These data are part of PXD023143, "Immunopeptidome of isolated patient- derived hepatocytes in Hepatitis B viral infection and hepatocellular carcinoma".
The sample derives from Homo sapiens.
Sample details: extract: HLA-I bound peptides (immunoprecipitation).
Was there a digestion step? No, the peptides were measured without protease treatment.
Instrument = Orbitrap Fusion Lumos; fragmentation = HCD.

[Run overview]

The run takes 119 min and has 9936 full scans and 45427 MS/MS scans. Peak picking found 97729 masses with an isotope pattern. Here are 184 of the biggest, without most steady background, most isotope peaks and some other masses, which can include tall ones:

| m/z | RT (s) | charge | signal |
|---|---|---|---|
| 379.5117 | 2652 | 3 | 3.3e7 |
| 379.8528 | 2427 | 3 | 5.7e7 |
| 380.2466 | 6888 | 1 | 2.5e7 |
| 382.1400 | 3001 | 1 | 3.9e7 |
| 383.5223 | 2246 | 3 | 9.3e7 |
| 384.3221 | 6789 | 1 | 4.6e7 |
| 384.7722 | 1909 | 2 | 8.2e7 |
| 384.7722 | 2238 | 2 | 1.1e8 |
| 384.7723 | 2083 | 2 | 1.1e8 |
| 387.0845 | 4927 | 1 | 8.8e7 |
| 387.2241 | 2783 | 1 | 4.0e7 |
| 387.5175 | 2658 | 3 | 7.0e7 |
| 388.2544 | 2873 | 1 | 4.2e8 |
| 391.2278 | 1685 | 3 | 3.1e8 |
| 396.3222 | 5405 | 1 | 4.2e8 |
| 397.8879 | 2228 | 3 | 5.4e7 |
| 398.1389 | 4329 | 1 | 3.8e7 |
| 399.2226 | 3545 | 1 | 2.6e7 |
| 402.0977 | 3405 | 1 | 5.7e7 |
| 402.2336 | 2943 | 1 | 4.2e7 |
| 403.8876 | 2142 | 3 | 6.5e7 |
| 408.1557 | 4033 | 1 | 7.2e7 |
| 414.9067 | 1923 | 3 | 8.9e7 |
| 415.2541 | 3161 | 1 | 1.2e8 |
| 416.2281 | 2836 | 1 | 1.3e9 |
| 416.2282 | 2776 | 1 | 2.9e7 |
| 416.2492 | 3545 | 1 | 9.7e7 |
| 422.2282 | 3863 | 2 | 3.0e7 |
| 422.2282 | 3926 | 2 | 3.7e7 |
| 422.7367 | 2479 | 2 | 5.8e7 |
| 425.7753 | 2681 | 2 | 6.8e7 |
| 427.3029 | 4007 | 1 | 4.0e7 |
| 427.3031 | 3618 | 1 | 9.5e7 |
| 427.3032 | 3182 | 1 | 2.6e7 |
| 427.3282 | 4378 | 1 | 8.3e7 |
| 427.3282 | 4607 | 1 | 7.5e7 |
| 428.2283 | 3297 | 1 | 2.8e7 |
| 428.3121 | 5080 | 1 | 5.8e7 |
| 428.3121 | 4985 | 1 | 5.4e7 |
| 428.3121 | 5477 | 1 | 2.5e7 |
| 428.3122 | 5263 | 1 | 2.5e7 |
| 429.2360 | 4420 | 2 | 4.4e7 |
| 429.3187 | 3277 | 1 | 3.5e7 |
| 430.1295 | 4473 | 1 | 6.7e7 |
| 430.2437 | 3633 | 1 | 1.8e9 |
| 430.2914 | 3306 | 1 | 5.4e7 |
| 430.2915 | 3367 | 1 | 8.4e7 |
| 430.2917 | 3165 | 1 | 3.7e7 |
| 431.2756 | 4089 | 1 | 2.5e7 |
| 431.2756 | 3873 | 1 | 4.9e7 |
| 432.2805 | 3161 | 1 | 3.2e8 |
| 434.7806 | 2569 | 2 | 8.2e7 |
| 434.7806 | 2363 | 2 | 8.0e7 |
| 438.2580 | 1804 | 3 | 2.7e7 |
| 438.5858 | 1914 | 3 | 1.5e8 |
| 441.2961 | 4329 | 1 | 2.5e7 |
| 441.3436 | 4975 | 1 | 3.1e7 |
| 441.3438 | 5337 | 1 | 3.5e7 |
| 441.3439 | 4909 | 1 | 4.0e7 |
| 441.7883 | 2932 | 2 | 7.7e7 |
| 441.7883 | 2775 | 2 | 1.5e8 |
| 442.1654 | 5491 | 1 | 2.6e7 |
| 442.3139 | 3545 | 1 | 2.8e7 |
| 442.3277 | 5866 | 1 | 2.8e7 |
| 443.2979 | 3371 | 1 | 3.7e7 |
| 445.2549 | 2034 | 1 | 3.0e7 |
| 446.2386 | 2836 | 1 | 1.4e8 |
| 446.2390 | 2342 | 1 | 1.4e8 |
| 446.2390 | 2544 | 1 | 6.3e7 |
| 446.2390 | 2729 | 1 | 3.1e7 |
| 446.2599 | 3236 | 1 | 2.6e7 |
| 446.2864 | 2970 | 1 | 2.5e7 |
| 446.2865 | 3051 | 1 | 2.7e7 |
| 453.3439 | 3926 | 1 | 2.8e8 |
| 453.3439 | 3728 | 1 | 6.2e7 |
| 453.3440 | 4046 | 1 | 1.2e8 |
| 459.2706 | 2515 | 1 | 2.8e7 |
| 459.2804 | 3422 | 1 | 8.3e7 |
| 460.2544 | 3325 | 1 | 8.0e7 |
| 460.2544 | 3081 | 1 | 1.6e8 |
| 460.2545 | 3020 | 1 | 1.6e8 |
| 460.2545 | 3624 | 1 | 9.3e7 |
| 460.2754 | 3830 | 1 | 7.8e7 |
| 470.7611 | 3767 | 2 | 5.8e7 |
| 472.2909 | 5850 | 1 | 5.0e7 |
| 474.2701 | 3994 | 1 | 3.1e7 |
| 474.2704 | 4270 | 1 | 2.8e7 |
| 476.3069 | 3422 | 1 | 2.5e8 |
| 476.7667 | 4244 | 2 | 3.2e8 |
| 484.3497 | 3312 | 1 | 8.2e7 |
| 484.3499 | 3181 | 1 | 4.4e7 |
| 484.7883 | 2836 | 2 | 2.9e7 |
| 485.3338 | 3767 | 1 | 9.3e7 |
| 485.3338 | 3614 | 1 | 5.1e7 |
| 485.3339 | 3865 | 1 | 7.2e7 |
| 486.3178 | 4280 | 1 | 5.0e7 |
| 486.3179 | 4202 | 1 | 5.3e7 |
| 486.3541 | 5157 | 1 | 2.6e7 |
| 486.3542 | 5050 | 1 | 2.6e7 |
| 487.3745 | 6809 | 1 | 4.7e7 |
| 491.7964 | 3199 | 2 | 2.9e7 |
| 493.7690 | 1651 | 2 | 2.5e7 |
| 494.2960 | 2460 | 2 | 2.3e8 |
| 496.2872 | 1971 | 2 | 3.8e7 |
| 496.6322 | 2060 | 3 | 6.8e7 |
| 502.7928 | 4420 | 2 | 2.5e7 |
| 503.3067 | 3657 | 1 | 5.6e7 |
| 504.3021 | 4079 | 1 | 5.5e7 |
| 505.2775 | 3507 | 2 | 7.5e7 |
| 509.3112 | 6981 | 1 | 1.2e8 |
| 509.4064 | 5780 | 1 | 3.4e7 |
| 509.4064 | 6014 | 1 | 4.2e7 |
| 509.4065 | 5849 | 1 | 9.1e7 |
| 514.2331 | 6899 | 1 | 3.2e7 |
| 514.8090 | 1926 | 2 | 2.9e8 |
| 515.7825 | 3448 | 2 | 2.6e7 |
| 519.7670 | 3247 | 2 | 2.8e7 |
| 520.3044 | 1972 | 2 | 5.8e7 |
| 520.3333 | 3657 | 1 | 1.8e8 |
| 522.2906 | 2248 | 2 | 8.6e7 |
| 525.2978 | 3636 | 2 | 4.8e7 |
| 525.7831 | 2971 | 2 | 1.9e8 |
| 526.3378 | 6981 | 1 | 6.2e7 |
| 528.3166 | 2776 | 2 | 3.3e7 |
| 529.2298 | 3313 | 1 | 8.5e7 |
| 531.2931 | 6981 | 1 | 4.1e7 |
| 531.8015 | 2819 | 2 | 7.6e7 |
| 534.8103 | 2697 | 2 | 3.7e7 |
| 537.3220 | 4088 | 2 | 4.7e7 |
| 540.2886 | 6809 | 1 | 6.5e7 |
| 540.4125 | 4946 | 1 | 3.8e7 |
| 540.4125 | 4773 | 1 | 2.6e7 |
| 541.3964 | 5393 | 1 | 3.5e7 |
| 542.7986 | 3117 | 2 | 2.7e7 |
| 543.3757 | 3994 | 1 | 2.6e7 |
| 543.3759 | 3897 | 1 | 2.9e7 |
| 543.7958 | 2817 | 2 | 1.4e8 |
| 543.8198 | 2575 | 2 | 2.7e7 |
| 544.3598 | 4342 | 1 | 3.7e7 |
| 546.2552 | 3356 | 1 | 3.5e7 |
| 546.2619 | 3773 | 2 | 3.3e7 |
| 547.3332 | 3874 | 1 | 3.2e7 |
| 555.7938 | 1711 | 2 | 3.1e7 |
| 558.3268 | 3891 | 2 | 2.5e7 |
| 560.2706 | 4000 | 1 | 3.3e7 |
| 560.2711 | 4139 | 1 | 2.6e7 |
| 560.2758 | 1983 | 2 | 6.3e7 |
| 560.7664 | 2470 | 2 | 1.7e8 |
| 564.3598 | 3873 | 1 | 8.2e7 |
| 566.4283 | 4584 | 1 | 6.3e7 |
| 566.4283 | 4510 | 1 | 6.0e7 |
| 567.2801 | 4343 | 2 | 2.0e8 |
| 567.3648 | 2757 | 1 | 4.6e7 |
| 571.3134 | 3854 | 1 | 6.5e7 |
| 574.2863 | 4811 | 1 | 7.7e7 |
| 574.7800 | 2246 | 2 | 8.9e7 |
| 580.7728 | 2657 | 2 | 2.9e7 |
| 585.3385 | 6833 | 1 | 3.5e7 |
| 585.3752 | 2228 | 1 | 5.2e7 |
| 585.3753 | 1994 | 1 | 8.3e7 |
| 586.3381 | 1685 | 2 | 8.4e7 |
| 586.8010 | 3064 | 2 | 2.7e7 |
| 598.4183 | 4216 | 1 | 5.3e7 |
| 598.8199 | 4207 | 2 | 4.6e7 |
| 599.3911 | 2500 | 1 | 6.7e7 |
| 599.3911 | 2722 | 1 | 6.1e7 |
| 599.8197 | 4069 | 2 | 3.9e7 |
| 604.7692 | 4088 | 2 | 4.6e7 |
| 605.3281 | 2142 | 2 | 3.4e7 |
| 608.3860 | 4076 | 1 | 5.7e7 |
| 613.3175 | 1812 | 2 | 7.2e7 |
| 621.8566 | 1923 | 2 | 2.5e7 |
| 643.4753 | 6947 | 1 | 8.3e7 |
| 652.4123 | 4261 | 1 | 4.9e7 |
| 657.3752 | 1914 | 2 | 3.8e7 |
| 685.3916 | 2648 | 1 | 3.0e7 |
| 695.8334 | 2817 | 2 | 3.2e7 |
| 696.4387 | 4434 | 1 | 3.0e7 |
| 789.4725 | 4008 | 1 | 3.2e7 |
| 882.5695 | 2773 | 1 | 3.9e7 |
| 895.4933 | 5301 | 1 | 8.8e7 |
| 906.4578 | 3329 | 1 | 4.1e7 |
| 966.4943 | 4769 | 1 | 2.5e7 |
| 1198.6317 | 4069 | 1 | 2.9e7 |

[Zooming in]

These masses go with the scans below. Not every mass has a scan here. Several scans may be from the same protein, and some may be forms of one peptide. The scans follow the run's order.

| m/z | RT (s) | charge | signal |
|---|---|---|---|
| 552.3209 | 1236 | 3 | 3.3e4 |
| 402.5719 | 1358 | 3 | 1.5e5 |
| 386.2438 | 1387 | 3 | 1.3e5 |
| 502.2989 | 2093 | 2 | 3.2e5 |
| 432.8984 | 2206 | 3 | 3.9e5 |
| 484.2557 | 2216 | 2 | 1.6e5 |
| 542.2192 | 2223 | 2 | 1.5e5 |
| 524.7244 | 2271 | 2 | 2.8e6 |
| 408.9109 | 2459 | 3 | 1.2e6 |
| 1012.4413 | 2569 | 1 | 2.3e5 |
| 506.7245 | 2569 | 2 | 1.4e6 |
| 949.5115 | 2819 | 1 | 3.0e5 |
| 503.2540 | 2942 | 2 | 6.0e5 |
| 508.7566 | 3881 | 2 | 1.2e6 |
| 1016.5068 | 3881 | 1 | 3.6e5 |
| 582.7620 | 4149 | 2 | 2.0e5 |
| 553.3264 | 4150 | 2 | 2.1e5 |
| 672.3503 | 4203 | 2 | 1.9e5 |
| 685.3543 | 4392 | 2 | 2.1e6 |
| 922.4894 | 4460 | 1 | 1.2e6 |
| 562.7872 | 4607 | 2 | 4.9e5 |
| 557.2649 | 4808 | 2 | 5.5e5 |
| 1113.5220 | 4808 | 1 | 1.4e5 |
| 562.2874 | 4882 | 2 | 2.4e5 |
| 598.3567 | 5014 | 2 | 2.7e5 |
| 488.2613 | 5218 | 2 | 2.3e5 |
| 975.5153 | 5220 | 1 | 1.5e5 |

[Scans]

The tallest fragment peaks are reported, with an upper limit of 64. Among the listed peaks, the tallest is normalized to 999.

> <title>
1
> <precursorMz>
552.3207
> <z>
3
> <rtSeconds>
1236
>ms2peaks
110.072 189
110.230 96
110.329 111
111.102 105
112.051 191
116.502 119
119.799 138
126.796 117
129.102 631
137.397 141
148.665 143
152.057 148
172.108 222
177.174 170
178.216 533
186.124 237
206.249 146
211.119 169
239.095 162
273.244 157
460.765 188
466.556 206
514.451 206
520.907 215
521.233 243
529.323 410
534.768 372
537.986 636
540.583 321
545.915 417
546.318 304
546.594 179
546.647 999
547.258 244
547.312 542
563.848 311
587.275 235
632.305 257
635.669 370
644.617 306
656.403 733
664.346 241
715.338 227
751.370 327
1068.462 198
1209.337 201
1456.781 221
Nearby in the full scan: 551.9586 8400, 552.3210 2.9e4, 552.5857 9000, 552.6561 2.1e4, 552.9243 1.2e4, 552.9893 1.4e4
Peak annotations: no ion series assigned
Sequence: none found

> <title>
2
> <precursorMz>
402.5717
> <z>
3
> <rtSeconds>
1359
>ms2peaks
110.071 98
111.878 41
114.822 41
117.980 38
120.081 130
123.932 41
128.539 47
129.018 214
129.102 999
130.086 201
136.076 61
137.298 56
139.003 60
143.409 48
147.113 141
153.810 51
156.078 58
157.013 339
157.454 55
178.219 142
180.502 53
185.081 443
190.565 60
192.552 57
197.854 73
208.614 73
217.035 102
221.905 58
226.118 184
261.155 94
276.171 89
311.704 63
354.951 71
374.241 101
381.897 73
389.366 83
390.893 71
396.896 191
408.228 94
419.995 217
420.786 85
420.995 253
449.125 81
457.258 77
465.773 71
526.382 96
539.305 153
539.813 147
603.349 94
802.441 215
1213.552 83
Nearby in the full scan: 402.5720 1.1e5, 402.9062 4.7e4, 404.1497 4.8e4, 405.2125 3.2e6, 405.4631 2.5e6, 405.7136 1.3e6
Peak annotations:
147.11	y1 +K
261.16	y2 +N
374.24	y3 +L
603.35	y5 +TQ
802.44	y7 +AQ
465.77	y8++ +K
539.31	y9++ +F
276.17	b2 +KF
129.10	y1-H2O
130.09	y1-NH3
457.26	y8-NH3++
408.23	b7-NH3++
396.90	precursor-NH3+++
120.08	immonium F
Sequence: KFKAQTQLNK
Assignment confidence: almost certain, 99%
Runners-up: none found
Protein: DNA topoisomerase 2-beta (TOP2B, Q02880)

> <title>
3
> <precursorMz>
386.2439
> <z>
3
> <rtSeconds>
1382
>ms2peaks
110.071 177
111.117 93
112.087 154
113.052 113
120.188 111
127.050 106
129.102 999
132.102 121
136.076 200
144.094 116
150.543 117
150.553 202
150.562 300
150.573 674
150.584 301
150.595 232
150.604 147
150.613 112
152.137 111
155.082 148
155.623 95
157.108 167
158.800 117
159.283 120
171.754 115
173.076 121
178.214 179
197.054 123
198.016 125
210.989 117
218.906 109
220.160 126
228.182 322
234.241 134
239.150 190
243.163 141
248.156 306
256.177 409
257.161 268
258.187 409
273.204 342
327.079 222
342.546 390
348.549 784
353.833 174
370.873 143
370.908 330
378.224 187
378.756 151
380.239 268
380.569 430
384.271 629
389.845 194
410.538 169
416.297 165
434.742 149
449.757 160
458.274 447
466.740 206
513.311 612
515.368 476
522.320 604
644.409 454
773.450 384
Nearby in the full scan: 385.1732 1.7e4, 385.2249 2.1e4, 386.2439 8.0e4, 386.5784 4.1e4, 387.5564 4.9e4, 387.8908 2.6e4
Peak annotations:
132.10	y1 +L
416.30	y3 +RK
515.37	y4 +V
258.19	y4++
644.41	y5 +E
773.45	y6 +E
256.18	b2 +RV
384.27	b3 +K
513.31	b4 +E
257.16	b4++
378.22	y6-H2O++
239.15	b2-NH3
248.16	b4-H2O++
228.18	a2
380.24	precursor-H2O+++
380.57	precursor-NH3+++
112.09	immonium R-NH3
Sequence: RVKEEVRKL
Assignment confidence: almost certain, 99%
Runners-up: none found
Protein: Structural maintenance of chromosomes protein 5 (SMC5, Q8IY18)

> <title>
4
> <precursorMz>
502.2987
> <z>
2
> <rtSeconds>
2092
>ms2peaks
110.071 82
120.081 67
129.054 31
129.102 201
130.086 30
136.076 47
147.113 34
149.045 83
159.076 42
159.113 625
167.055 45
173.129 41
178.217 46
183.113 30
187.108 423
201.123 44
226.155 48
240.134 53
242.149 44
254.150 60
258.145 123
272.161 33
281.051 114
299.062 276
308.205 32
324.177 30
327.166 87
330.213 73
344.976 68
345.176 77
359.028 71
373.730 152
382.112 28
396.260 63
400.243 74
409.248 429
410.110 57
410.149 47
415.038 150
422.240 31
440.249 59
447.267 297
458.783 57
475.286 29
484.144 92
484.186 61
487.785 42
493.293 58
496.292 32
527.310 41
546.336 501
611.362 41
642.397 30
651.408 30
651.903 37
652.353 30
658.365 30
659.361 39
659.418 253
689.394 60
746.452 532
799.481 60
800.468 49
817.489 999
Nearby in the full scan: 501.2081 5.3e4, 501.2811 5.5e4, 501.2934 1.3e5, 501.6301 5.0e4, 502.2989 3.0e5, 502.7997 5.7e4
Peak annotations:
147.11	y1 +K
447.27	y4 +GRS
546.34	y5 +V
659.42	y6 +L
330.21	y6++
746.45	y7 +S
373.73	y7++
817.49	y8 +A
409.25	y8++
458.78	y9++ +V
187.11	b2 +SV
258.15	b3 +A
345.18	b4 +S
129.10	y1-H2O
130.09	y1-NH3
642.40	y6-NH3
799.48	y8-H2O
800.47	y8-NH3
400.24	y8-H2O++
240.13	b3-H2O
327.17	b4-H2O
440.25	b5-H2O
159.11	a2
493.29	precursor-H2O++
159.08	internal AS
173.13	internal SL-CO
183.11	internal SL-H2O
201.12	internal SL
254.15	internal ASL-H2O
272.16	internal ASL
Sequence: SVASLVGRSK
Assignment confidence: almost certain, 99%
Runners-up: none found
Protein: Microtubule-actin cross-linking factor 1, isoforms 1/2/3/4/5 (MACF1, Q9UPN3)

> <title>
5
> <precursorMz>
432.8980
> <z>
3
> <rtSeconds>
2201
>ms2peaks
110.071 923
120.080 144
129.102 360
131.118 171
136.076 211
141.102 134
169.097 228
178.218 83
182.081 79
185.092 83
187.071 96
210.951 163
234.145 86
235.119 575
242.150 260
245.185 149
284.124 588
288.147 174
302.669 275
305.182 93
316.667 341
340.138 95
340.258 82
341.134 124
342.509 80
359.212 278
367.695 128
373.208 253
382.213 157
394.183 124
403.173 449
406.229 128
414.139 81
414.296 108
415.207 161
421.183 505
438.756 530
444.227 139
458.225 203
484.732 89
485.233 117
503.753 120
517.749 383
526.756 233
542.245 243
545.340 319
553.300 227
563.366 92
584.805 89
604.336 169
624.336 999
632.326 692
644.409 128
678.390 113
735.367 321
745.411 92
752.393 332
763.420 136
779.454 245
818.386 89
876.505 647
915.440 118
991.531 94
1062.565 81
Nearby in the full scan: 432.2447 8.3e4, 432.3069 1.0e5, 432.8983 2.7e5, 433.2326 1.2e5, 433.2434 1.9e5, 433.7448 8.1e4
Peak annotations:
245.19	y2 +LI
779.45	y7
876.51	y8 +P
438.76	y8++
991.53	y9 +D
1062.57	y10 +A
235.12	b2 +HP
421.18	b4 +AD
818.39	b8
915.44	b9 +P
458.23	b9++
526.76	b10++ +H
288.15	b3-H2O
403.17	b4-H2O
517.75	b10-H2O++
284.12	internal PAD
632.33	internal PGSRPH
110.07	immonium H
Sequence: HPADPGSRPHLI
Assignment confidence: almost certain, 99%
Runners-up: none found
Protein: Myelin basic protein (MBP, P02686)

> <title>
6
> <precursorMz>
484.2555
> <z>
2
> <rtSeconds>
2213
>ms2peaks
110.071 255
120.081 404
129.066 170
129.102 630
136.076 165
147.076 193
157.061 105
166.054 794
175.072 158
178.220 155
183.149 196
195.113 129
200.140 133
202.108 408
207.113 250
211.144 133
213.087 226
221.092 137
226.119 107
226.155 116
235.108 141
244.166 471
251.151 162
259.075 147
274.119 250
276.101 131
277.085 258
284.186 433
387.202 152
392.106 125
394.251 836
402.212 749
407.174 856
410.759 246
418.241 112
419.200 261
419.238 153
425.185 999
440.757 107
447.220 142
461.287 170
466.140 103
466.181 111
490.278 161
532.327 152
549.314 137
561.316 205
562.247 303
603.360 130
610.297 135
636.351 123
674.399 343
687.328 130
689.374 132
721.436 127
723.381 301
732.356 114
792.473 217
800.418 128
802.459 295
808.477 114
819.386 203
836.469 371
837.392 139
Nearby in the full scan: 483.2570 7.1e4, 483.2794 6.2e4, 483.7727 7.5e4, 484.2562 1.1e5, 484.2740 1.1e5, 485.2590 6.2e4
Peak annotations:
166.05	y1 +M[Oxidation]
211.14	b2 +LP
461.29	b4 +IH
532.33	b5 +A
603.36	b6 +A
674.40	b7 +A
802.46	b8 +Q
276.10	y2-H2O
277.09	y2-NH3
837.39	y8-NH3
419.20	y8-NH3++
183.15	a2
110.07	immonium H
Sequence: LPIHAAAQM[Oxidation]
Assignment confidence: almost certain, 99%
Runners-up: none found
Protein: Ankyrin repeat and SOCS box protein 3 (ASB3, Q9Y575)

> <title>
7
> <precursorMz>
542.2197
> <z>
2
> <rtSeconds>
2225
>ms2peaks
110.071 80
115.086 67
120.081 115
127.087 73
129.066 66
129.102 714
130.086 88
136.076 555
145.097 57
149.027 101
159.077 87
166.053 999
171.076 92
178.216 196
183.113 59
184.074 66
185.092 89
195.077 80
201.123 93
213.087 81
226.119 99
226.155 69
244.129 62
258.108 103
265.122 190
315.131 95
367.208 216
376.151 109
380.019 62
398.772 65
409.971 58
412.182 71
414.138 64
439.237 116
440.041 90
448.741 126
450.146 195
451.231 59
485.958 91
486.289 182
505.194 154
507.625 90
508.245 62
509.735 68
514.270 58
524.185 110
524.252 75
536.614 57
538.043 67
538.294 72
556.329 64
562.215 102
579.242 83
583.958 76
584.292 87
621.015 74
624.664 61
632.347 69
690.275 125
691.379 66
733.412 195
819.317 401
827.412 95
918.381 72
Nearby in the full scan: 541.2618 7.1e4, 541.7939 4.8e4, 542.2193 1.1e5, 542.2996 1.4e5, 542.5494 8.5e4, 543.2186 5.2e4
Peak annotations:
166.05	y1 +M[Oxidation]
265.12	y2 +V
579.24	y5 +GQE
213.09	b2 +DP
376.15	b3 +Y
505.19	b4 +E
562.22	b5 +G
690.28	b6 +Q
819.32	b7 +E
918.38	b8 +V
201.12	y2-CH4SO
195.08	b2-H2O
185.09	a2
315.13	internal EGQ
136.08	immonium Y
Sequence: DPYEGQEVM[Oxidation]
Assignment confidence: almost certain, 99%
Runners-up: none found
Protein: Platelet-activating factor acetylhydrolase 2, cytoplasmic (PAFAH2, Q99487)

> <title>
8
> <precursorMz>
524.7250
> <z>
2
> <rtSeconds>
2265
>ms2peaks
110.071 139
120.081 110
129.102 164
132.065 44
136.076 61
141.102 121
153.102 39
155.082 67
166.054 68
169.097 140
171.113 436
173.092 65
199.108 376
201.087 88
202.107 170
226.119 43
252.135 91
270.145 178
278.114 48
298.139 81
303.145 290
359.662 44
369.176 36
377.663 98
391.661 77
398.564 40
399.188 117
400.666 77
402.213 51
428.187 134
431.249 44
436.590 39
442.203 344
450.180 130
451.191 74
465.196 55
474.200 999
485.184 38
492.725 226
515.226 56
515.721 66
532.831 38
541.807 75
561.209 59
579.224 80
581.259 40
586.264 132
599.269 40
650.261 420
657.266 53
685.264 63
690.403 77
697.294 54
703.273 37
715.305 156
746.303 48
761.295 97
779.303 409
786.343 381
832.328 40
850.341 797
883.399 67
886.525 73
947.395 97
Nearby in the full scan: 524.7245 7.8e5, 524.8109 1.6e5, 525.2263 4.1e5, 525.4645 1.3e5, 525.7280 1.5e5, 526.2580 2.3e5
Peak annotations:
303.15	y2 +HF
450.18	y3 +M[Oxidation]
579.22	y4 +E
650.26	y5 +A
779.30	y6 +E
850.34	y7 +A
947.40	y8 +P
474.20	y8++
199.11	b2 +TP
270.15	b3 +A
399.19	b4 +E
599.27	b6 +AE
746.30	b7 +M[Oxidation]
515.23	y4-CH4SO
561.21	y4-H2O
586.26	y5-CH4SO
715.31	y6-CH4SO
761.30	y6-H2O
786.34	y7-CH4SO
832.33	y7-H2O
883.40	y8-CH4SO
442.20	y8-CH4SO++
465.20	y8-H2O++
252.14	b3-H2O
581.26	b6-H2O
171.11	a2
492.73	precursor-CH4SO++
515.72	precursor-H2O++
141.10	internal PA-CO
169.10	internal PA
173.09	internal AE-CO
201.09	internal AE
298.14	internal PAE
369.18	internal PAEA
485.18	internal AEM[Oxidation]H
110.07	immonium H
120.08	immonium F
Sequence: TPAEAEM[Oxidation]HF
Assignment confidence: almost certain, 99%
Runners-up: none found
Protein: Band 4.1-like protein 3 (EPB41L3, Q9Y2J2)

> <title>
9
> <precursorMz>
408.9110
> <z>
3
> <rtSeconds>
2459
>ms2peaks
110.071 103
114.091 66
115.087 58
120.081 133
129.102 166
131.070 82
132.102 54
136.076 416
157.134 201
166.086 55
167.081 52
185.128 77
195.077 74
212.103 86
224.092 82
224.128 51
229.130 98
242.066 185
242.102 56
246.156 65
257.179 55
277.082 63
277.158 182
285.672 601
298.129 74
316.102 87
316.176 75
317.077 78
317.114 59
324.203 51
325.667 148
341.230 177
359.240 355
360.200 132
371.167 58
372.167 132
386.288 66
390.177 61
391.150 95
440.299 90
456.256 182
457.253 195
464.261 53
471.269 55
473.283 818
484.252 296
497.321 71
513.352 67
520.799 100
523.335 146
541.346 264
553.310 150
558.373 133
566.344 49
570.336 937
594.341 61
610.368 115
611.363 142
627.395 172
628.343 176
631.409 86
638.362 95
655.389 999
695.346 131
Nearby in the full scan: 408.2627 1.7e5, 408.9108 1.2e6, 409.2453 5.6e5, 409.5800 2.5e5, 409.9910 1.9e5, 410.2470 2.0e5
Peak annotations:
132.10	y1 +L
359.24	y3 +AR
473.28	y4 +N
570.34	y5 +P
285.67	y5++
520.80	y9++
185.13	b2 +AI
341.23	b3 +R
440.30	b4 +V
541.35	b5 +T
655.39	b6 +N
114.09	y1-H2O
456.26	y4-NH3
553.31	y5-NH3
277.16	y5-NH3++
324.20	b3-NH3
523.34	b5-H2O
638.36	b6-NH3
157.13	a2
513.35	a5
627.40	a6
212.10	internal NP
471.27	internal RVTN
Sequence: AIRVTNPNARL
Assignment confidence: almost certain, 99%
Runners-up: none found
Protein: Large ribosomal subunit protein eL32 (RPL32, P62910)

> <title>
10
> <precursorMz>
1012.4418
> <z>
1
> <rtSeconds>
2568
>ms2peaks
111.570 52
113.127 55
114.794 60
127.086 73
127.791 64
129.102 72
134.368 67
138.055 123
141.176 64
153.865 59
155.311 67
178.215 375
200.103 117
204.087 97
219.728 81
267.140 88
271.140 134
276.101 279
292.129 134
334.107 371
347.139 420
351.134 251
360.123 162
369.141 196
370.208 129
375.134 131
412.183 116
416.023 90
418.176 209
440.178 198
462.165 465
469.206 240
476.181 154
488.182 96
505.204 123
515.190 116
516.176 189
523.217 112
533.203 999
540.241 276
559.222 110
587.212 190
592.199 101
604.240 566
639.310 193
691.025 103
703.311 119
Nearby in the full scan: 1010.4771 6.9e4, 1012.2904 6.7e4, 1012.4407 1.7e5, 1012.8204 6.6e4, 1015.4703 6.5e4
Peak annotations:
334.11	b3 +DAM[Oxidation]
462.17	b4 +Q
533.20	b5 +A
604.24	b6 +A
703.31	b7 +V
292.13	y2-H2O
469.21	b5-CH4SO
515.19	b5-H2O
516.18	b5-NH3
540.24	b6-CH4SO
587.21	b6-NH3
639.31	b7-CH4SO
271.14	internal QAA
347.14	internal AM[Oxidation]Q
370.21	internal QAAV
418.18	internal AM[Oxidation]QA
Sequence: DAM[Oxidation]QAAVQY
Assignment confidence: almost certain, 99%
Runners-up: none found
Protein: Microtubule-actin cross-linking factor 1, isoforms 1/2/3/4/5 (MACF1, Q9UPN3)

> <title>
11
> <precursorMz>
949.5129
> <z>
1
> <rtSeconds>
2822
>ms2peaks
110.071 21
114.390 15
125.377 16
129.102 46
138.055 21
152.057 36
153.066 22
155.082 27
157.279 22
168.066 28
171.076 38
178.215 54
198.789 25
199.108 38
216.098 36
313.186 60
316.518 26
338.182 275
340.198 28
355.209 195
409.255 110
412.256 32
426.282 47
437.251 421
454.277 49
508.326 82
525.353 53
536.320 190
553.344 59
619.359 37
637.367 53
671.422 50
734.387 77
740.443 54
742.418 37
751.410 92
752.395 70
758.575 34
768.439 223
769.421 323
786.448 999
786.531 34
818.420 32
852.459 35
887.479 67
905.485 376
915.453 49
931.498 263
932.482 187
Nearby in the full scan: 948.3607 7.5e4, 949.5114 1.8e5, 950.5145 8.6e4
Peak annotations:
751.41	y6
852.46	y7 +T
199.11	b2 +PT
355.21	b3 +R
454.28	b4 +V
553.34	b5 +V
768.44	b7 +TN
734.39	y6-NH3
437.25	b4-NH3
536.32	b5-NH3
637.37	b6-NH3
426.28	a4
525.35	a5
740.44	a7
931.50	precursor-H2O
932.48	precursor-NH3
Sequence: PTRVVTNY
Assignment confidence: highly likely, 95%
Runners-up: none found
Protein: Protein-glutamine gamma-glutamyltransferase 2 (TGM2, P21980)

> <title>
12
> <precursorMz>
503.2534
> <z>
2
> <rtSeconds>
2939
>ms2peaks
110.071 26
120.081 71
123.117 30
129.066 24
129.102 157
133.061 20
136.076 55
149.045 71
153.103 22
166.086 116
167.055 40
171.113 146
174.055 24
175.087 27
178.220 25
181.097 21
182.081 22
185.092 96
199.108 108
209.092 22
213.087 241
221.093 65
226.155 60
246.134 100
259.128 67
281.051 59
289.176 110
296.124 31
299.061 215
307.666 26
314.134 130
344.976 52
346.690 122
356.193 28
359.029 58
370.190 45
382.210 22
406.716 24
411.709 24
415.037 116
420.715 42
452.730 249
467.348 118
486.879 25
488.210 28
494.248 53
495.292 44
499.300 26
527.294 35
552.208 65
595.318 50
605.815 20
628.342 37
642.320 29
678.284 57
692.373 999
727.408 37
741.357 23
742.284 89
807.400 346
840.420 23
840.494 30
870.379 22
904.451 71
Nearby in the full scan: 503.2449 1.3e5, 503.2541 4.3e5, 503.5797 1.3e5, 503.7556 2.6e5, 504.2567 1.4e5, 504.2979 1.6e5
Peak annotations:
166.09	y1 +F
595.32	y5
692.37	y6 +P
346.69	y6++
807.40	y7 +D
904.45	y8 +P
452.73	y8++
199.11	b2 +TP
314.13	b3 +D
741.36	b7
840.42	b8 +V
420.72	b8++
246.13	y4-NH3++
181.10	b2-H2O
296.12	b3-H2O
411.71	b8-H2O++
171.11	a2
494.25	precursor-H2O++
185.09	internal PS
213.09	internal PD
527.29	internal PSRSV
120.08	immonium F
Sequence: TPDPSRSVF
Assignment confidence: almost certain, 99%
Runners-up: none found
Protein: Secernin-2 (SCRN2, Q96FV2)

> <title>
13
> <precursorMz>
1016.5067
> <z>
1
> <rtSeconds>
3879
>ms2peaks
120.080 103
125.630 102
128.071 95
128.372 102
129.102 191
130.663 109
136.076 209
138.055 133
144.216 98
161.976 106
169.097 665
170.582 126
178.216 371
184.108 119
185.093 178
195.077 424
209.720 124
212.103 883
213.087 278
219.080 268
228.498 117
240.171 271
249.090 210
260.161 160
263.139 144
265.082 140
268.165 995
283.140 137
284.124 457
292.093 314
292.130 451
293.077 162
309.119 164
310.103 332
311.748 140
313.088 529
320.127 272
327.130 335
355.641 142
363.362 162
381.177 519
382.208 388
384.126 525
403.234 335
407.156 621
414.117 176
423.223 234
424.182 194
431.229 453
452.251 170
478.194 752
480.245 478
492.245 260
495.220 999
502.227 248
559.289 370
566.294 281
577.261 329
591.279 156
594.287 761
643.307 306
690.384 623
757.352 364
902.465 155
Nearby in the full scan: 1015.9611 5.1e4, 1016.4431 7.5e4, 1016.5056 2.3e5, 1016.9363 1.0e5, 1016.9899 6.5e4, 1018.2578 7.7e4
Peak annotations:
260.16	y2 +QL
423.22	y3 +Y
690.38	y6 +PAV
902.47	y8 +PD
212.10	b2 +NP
327.13	b3 +D
424.18	b4 +P
495.22	b5 +A
594.29	b6 +V
757.35	b7 +Y
407.16	b4-NH3
478.19	b5-NH3
577.26	b6-NH3
184.11	a2
566.29	a6
268.17	internal PAV
284.12	internal DPA
381.18	internal PDPA
431.23	internal PAVY
480.25	internal PDPAV
559.29	internal PAVYQ
643.31	internal PDPAVY
136.08	immonium Y
Sequence: NPDPAVYQL
Assignment confidence: almost certain, 99%
Runners-up: none found
Protein: T cell receptor alpha chain constant (TRAC, P01848) (or a close relative)

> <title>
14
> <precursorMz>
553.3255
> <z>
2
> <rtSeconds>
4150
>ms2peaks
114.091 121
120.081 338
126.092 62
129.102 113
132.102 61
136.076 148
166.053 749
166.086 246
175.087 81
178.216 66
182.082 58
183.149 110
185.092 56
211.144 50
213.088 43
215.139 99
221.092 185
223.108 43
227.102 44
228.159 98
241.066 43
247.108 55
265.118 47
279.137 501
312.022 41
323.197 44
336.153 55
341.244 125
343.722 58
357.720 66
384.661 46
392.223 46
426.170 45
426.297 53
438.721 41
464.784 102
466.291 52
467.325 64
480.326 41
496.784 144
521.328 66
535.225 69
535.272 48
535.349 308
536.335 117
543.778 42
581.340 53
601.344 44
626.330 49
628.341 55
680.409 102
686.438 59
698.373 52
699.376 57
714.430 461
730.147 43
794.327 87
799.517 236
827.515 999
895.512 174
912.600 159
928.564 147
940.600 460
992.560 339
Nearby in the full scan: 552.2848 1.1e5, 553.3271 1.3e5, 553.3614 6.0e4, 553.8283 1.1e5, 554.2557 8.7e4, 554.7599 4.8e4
Peak annotations:
166.05	y1 +M[Oxidation]
279.14	y2 +L
392.22	y3 +I
895.51	y7
992.56	y8 +P
496.78	y8++
211.14	b2 +IP
480.33	b4 +LR
714.43	b6 +YA
357.72	b6++
827.52	b7 +I
940.60	b8 +L
215.14	y2-CH4SO
928.56	y8-CH4SO
464.78	y8-CH4SO++
183.15	a2
686.44	a6
799.52	a7
912.60	a8
521.33	precursor-CH4SO++
601.34	internal PLRYA
136.08	immonium Y
Sequence: IPLRYAILM[Oxidation]
Assignment confidence: almost certain, 99%
Runners-up: none found
Protein: U8 snoRNA-decapping enzyme (NUDT16, Q96DE0)

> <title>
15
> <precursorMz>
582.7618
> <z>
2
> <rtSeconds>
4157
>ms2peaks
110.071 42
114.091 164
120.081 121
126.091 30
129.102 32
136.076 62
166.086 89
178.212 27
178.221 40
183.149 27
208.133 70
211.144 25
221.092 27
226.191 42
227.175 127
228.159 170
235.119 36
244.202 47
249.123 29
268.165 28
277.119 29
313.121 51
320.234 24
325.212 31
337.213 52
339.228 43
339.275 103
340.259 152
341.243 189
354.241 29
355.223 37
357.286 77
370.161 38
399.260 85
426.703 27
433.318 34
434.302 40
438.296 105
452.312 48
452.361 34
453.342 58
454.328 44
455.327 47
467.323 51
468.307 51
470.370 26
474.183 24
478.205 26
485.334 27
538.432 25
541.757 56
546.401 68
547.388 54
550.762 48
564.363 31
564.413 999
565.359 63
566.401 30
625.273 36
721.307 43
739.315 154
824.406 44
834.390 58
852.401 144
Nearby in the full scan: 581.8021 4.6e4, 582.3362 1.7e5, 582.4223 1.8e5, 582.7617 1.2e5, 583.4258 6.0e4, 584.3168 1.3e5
Peak annotations:
166.09	y1 +F
313.12	y2 +M[Oxidation]
235.12	b2 +HP
478.21	b4 +EN
625.27	b5 +F
739.32	b6 +N
370.16	b6++
852.40	b7 +L
426.70	b7++
249.12	y2-CH4SO
721.31	b6-H2O
834.39	b7-H2O
824.41	a7
550.76	precursor-CH4SO++
110.07	immonium H
120.08	immonium F
Sequence: HPENFNLM[Oxidation]F
Assignment confidence: almost certain, 99%
Runners-up: none found
Protein: Tetratricopeptide repeat protein 7A (TTC7A, Q9ULT0)

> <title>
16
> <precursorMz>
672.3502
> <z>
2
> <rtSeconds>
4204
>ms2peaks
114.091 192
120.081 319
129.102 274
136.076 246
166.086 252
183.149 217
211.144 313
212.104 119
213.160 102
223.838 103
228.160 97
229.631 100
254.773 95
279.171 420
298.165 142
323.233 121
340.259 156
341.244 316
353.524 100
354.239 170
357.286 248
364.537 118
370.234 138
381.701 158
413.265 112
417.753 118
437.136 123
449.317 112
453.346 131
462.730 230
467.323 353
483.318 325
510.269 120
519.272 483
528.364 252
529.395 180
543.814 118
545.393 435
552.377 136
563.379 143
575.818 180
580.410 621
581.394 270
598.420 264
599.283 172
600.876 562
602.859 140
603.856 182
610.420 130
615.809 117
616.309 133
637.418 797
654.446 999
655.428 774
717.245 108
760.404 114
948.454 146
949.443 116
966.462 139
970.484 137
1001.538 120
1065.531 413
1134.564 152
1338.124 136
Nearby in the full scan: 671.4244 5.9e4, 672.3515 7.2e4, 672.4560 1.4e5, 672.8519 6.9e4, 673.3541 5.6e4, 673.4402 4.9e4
Peak annotations:
166.09	y1 +F
279.17	y2 +L
970.48	y8
615.81	y10++ +PY
211.14	b2 +LP
966.46	b8
1065.53	b9 +V
948.45	b8-H2O
949.44	b8-NH3
1001.54	b9-CH4SO
183.15	a2
120.08	immonium F
136.08	immonium Y
616.31	y10++ isotope
Sequence: LPYSEKM[Oxidation]TVLF
Assignment confidence: almost certain, 99%
Runners-up: none found
Protein: Structural maintenance of chromosomes protein 5 (SMC5, Q8IY18)

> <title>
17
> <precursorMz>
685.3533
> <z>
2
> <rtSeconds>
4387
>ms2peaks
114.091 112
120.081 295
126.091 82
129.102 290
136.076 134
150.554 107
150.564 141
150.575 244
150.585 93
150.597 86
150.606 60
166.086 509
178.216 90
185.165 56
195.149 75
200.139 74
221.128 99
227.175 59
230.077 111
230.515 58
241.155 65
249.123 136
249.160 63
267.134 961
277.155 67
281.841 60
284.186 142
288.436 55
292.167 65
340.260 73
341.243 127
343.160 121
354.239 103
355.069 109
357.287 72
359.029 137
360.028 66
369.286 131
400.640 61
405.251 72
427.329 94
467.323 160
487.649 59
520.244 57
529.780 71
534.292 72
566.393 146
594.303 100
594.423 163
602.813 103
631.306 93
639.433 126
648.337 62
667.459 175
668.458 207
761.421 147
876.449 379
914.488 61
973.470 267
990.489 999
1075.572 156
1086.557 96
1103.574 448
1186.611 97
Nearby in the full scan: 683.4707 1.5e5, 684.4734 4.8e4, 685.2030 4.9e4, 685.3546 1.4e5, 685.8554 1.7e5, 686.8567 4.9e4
Peak annotations:
166.09	y1 +F
267.13	y2 +T
292.17	b2 +KY
405.25	b3 +I
534.29	b4 +E
648.34	b5 +N
761.42	b6 +L
876.45	b7 +D
990.49	b8 +N
1103.57	b9 +I
602.81	b10++ +T
249.12	y2-H2O
631.31	b5-NH3
973.47	b8-NH3
1086.56	b9-NH3
1186.61	b10-H2O
594.30	b10-NH3++
1075.57	a9
230.08	internal DN
249.16	internal YI-CO
277.16	internal YI
343.16	internal NLD
520.24	internal YIEN
120.08	immonium F
136.08	immonium Y
Sequence: KYIENLDNITF
Assignment confidence: almost certain, 99%
Runners-up: none found
Protein: Zinc finger FYVE domain-containing protein 16 (ZFYVE16, Q7Z3T8)

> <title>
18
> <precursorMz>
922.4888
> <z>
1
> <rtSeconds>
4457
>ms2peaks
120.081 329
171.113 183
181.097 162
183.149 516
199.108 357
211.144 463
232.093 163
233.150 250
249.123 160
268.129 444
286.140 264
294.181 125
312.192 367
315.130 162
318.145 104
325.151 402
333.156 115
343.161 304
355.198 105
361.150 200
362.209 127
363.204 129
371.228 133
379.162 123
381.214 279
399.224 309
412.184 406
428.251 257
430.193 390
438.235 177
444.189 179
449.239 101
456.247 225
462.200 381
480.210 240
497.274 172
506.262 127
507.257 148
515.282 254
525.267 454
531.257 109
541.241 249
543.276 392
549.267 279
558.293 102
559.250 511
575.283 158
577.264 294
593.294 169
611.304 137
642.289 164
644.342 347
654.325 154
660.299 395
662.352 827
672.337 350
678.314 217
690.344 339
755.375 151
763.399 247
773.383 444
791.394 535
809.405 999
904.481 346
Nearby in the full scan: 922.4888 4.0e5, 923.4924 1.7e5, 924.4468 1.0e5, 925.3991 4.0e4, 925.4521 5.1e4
Peak annotations:
233.15	y2 +TL
611.30	y6
809.41	y8 +PT
211.14	b2 +LP
312.19	b3 +T
399.22	b4 +S
456.25	b5 +G
543.28	b6 +S
690.34	b7 +F
791.39	b8 +T
362.21	y3-H2O
449.24	y4-H2O
506.26	y5-H2O
593.29	y6-H2O
381.21	b4-H2O
438.24	b5-H2O
525.27	b6-H2O
672.34	b7-H2O
773.38	b8-H2O
183.15	a2
371.23	a4
428.25	a5
515.28	a6
662.35	a7
763.40	a8
904.48	precursor-H2O
171.11	internal PT-CO
181.10	internal PT-H2O
199.11	internal PT
232.09	internal SGS
249.12	internal FT
268.13	internal PTS-H2O
286.14	internal PTS
343.16	internal PTSG
379.16	internal SGSF
430.19	internal PTSGS
577.26	internal PTSGSF
120.08	immonium F
Sequence: LPTSGSFTL
Assignment confidence: almost certain, 99%
Runners-up: none found
Protein: Zinc finger FYVE domain-containing protein 16 (ZFYVE16, Q7Z3T8)

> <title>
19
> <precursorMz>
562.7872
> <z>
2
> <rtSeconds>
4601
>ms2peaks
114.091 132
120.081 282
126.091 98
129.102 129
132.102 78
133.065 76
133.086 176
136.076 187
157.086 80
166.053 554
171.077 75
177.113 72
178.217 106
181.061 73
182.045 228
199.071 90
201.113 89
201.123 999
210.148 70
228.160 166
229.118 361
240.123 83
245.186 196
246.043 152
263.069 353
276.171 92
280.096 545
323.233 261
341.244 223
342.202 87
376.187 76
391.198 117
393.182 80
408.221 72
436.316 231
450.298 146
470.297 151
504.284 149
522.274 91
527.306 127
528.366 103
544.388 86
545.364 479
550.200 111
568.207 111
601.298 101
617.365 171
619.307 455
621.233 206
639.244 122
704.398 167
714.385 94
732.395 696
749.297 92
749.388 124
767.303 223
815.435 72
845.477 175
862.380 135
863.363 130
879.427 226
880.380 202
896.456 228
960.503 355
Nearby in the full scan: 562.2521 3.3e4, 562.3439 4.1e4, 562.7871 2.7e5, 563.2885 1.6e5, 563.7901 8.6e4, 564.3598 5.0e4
Peak annotations:
166.05	y1 +M[Oxidation]
280.10	y2 +N
393.18	y3 +I
749.39	y6 +KDI
896.46	y7 +F
229.12	b2 +DL
376.19	b3 +F
504.28	b4 +K
619.31	b5 +D
732.40	b6 +I
845.48	b7 +I
263.07	y2-NH3
879.43	y7-NH3
601.30	b5-H2O
714.39	b6-H2O
201.12	a2
704.40	a6
276.17	internal FK
342.20	internal DII
391.20	internal FKD
470.30	internal KDII
120.08	immonium F
Sequence: DLFKDIINM[Oxidation]
Assignment confidence: almost certain, 99%
Runners-up: none found
Protein: Glycogen phosphorylase, liver form (PYGL, P06737)

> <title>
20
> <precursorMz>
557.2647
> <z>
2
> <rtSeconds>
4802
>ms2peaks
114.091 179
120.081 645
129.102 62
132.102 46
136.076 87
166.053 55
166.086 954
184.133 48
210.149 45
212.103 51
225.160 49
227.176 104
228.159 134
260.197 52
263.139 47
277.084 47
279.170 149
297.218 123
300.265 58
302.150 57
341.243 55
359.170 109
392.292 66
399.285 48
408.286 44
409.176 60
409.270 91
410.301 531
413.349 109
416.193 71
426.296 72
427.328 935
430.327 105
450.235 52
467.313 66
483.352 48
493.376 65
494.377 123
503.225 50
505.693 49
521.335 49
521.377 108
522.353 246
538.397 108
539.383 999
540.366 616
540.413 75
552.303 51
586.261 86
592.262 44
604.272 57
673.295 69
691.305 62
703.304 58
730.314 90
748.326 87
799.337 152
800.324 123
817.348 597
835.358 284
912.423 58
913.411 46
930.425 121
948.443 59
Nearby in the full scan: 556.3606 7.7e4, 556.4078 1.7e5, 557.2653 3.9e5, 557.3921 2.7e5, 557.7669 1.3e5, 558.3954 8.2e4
Peak annotations:
166.09	y1 +F
279.17	y2 +L
212.10	b2 +NP
359.17	b3 +F
416.19	b4 +G
503.23	b5 +S
604.27	b6 +T
691.31	b7 +S
748.33	b8 +G
835.36	b9 +S
948.44	b10 +L
586.26	b6-H2O
673.30	b7-H2O
730.31	b8-H2O
817.35	b9-H2O
930.43	b10-H2O
302.15	internal PFG
120.08	immonium F
Sequence: NPFGSTSGSLF
Assignment confidence: almost certain, 98%
Runners-up: none found
Protein: Nuclear pore complex protein Nup98-Nup96 (NUP98, P52948)

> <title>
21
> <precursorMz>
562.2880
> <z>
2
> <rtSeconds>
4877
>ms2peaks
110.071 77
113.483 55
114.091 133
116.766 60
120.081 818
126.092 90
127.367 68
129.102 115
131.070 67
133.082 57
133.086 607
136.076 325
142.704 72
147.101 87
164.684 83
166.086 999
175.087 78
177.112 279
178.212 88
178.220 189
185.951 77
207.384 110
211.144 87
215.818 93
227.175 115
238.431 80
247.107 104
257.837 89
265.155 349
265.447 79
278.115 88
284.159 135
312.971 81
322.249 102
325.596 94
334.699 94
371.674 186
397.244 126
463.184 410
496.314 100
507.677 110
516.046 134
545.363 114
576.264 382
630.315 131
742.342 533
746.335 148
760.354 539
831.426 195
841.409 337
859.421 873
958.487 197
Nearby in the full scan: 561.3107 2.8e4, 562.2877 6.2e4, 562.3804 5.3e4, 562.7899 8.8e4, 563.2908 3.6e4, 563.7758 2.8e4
Peak annotations:
166.09	y1 +F
265.16	y2 +V
211.14	b2 +LP
576.26	b5 +YSD
760.35	b7 +PS
859.42	b8 +V
958.49	b9 +V
742.34	b7-H2O
841.41	b8-H2O
831.43	a8
284.16	internal PSV
463.18	internal PYSD
120.08	immonium F
136.08	immonium Y
Sequence: LPYSDPSVVF
Assignment confidence: almost certain, 99%
Runners-up: none found
Protein: Phospholipid-transporting ATPase ABCA1 (ABCA1, O95477)

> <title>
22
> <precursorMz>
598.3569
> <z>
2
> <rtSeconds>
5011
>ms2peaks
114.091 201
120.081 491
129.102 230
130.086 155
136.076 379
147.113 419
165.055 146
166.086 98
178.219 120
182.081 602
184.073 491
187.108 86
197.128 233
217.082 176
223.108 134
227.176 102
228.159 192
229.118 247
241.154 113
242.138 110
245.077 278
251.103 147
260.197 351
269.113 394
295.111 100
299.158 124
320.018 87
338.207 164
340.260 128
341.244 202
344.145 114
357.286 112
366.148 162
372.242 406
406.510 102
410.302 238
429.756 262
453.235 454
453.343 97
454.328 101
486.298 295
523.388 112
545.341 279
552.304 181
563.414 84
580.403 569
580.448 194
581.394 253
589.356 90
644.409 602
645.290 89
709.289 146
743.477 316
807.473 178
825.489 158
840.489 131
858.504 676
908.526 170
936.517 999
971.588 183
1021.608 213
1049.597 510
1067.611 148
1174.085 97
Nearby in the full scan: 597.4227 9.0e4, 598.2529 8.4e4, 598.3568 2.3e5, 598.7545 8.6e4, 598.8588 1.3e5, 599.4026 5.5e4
Peak annotations:
147.11	y1 +K
260.20	y2 +L
545.34	y4 +RE
644.41	y5 +V
743.48	y6 +V
372.24	y6++
858.50	y7 +D
429.76	y7++
971.59	y8 +L
486.30	y8++
338.21	b3 +[Gln->pyro-Glu]-QIL
453.24	b4 +D
552.30	b5 +V
807.47	b7 +VR
936.52	b8 +E
1049.60	b9 +L
129.10	y1-H2O
130.09	y1-NH3
840.49	y7-H2O
197.13	a2
908.53	a8
1021.61	a9
589.36	precursor-H2O++
227.18	internal IL
229.12	internal LD
Sequence: [Gln->pyro-Glu]-QILDVVRELK
Assignment confidence: almost certain, 99%
Runners-up: none found
Protein: Protein zyg-11 homolog B (ZYG11B, Q9C0D3)

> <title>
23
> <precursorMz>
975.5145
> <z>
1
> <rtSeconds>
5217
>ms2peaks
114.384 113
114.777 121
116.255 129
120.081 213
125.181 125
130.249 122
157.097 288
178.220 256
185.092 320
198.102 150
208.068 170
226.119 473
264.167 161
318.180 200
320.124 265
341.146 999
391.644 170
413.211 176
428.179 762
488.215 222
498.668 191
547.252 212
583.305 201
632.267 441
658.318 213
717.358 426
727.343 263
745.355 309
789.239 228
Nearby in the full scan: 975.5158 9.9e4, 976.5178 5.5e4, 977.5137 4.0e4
Peak annotations:
185.09	b2 +SP
428.18	b4 +QD
632.27	b6 +FG
745.36	b7 +L
727.34	b7-H2O
157.10	a2
717.36	a7
318.18	internal FGL
320.12	internal DFG
341.15	internal PQD
488.22	internal PQDF
658.32	internal PQDFGL
120.08	immonium F
Sequence: SPQDFGLVL
Assignment confidence: almost certain, 98%
Runners-up: none found
Protein: Leucine-rich repeat-containing protein 41 (LRRC41, Q15345)

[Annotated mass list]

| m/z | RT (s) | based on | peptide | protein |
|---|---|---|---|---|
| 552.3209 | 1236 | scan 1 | unknown | - |
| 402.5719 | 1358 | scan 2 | KFKAQTQLNK | TOP2B |
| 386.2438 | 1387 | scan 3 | RVKEEVRKL | SMC5 |
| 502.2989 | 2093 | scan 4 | SVASLVGRSK | MACF1 |
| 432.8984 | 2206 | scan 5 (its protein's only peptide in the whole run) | HPADPGSRPHLI | MBP (rests on one peptide) |
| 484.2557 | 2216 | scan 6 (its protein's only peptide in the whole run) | LPIHAAAQM[Oxidation] | ASB3 (rests on one peptide) |
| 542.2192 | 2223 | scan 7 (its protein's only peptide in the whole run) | DPYEGQEVM[Oxidation] | PAFAH2 (rests on one peptide) |
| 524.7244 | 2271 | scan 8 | TPAEAEM[Oxidation]HF | EPB41L3 |
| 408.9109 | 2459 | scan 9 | AIRVTNPNARL | RPL32 |
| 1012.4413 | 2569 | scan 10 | DAM[Oxidation]QAAVQY | MACF1 |
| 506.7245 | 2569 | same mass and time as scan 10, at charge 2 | DAM[Oxidation]QAAVQY | MACF1 |
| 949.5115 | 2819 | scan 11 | PTRVVTNY | TGM2 |
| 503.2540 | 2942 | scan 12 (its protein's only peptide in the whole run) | TPDPSRSVF | SCRN2 (rests on one peptide) |
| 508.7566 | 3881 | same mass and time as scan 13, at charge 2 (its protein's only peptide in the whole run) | NPDPAVYQL | TRAC (or a close relative) (rests on one peptide) |
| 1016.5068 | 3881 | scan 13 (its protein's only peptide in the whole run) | NPDPAVYQL | TRAC (or a close relative) (rests on one peptide) |
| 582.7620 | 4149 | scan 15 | HPENFNLM[Oxidation]F | TTC7A |
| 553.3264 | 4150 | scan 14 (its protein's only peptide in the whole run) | IPLRYAILM[Oxidation] | NUDT16 (rests on one peptide) |
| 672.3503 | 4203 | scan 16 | LPYSEKM[Oxidation]TVLF | SMC5 |
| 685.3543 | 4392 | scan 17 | KYIENLDNITF | ZFYVE16 |
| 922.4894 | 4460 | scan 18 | LPTSGSFTL | ZFYVE16 |
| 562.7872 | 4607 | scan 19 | DLFKDIINM[Oxidation] | PYGL |
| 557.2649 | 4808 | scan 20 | NPFGSTSGSLF | NUP98 |
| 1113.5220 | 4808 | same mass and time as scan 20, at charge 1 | NPFGSTSGSLF | NUP98 |
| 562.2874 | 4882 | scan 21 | LPYSDPSVVF | ABCA1 |
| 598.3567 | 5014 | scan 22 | [Gln->pyro-Glu]-QILDVVRELK | ZYG11B |
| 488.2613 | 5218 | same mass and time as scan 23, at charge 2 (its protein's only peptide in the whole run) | SPQDFGLVL | LRRC41 (rests on one peptide) |
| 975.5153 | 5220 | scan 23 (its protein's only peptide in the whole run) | SPQDFGLVL | LRRC41 (rests on one peptide) |

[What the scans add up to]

- Scans 3 and 16: 2 peptides of Structural maintenance of chromosomes protein 5 (SMC5, Q8IY18). These scans cover residues 291-299 and 1060-1070 of its 1101 residues.
- Scans 4 and 10: 2 peptides of Microtubule-actin cross-linking factor 1, isoforms 1/2/3/4/5 (MACF1, Q9UPN3). These scans cover residues 844-853 and 6110-6118 of its 7388 residues.
- Scans 17 and 18: 2 peptides of Zinc finger FYVE domain-containing protein 16 (ZFYVE16, Q7Z3T8). These scans cover residues 959-967 and 1129-1139 of its 1539 residues.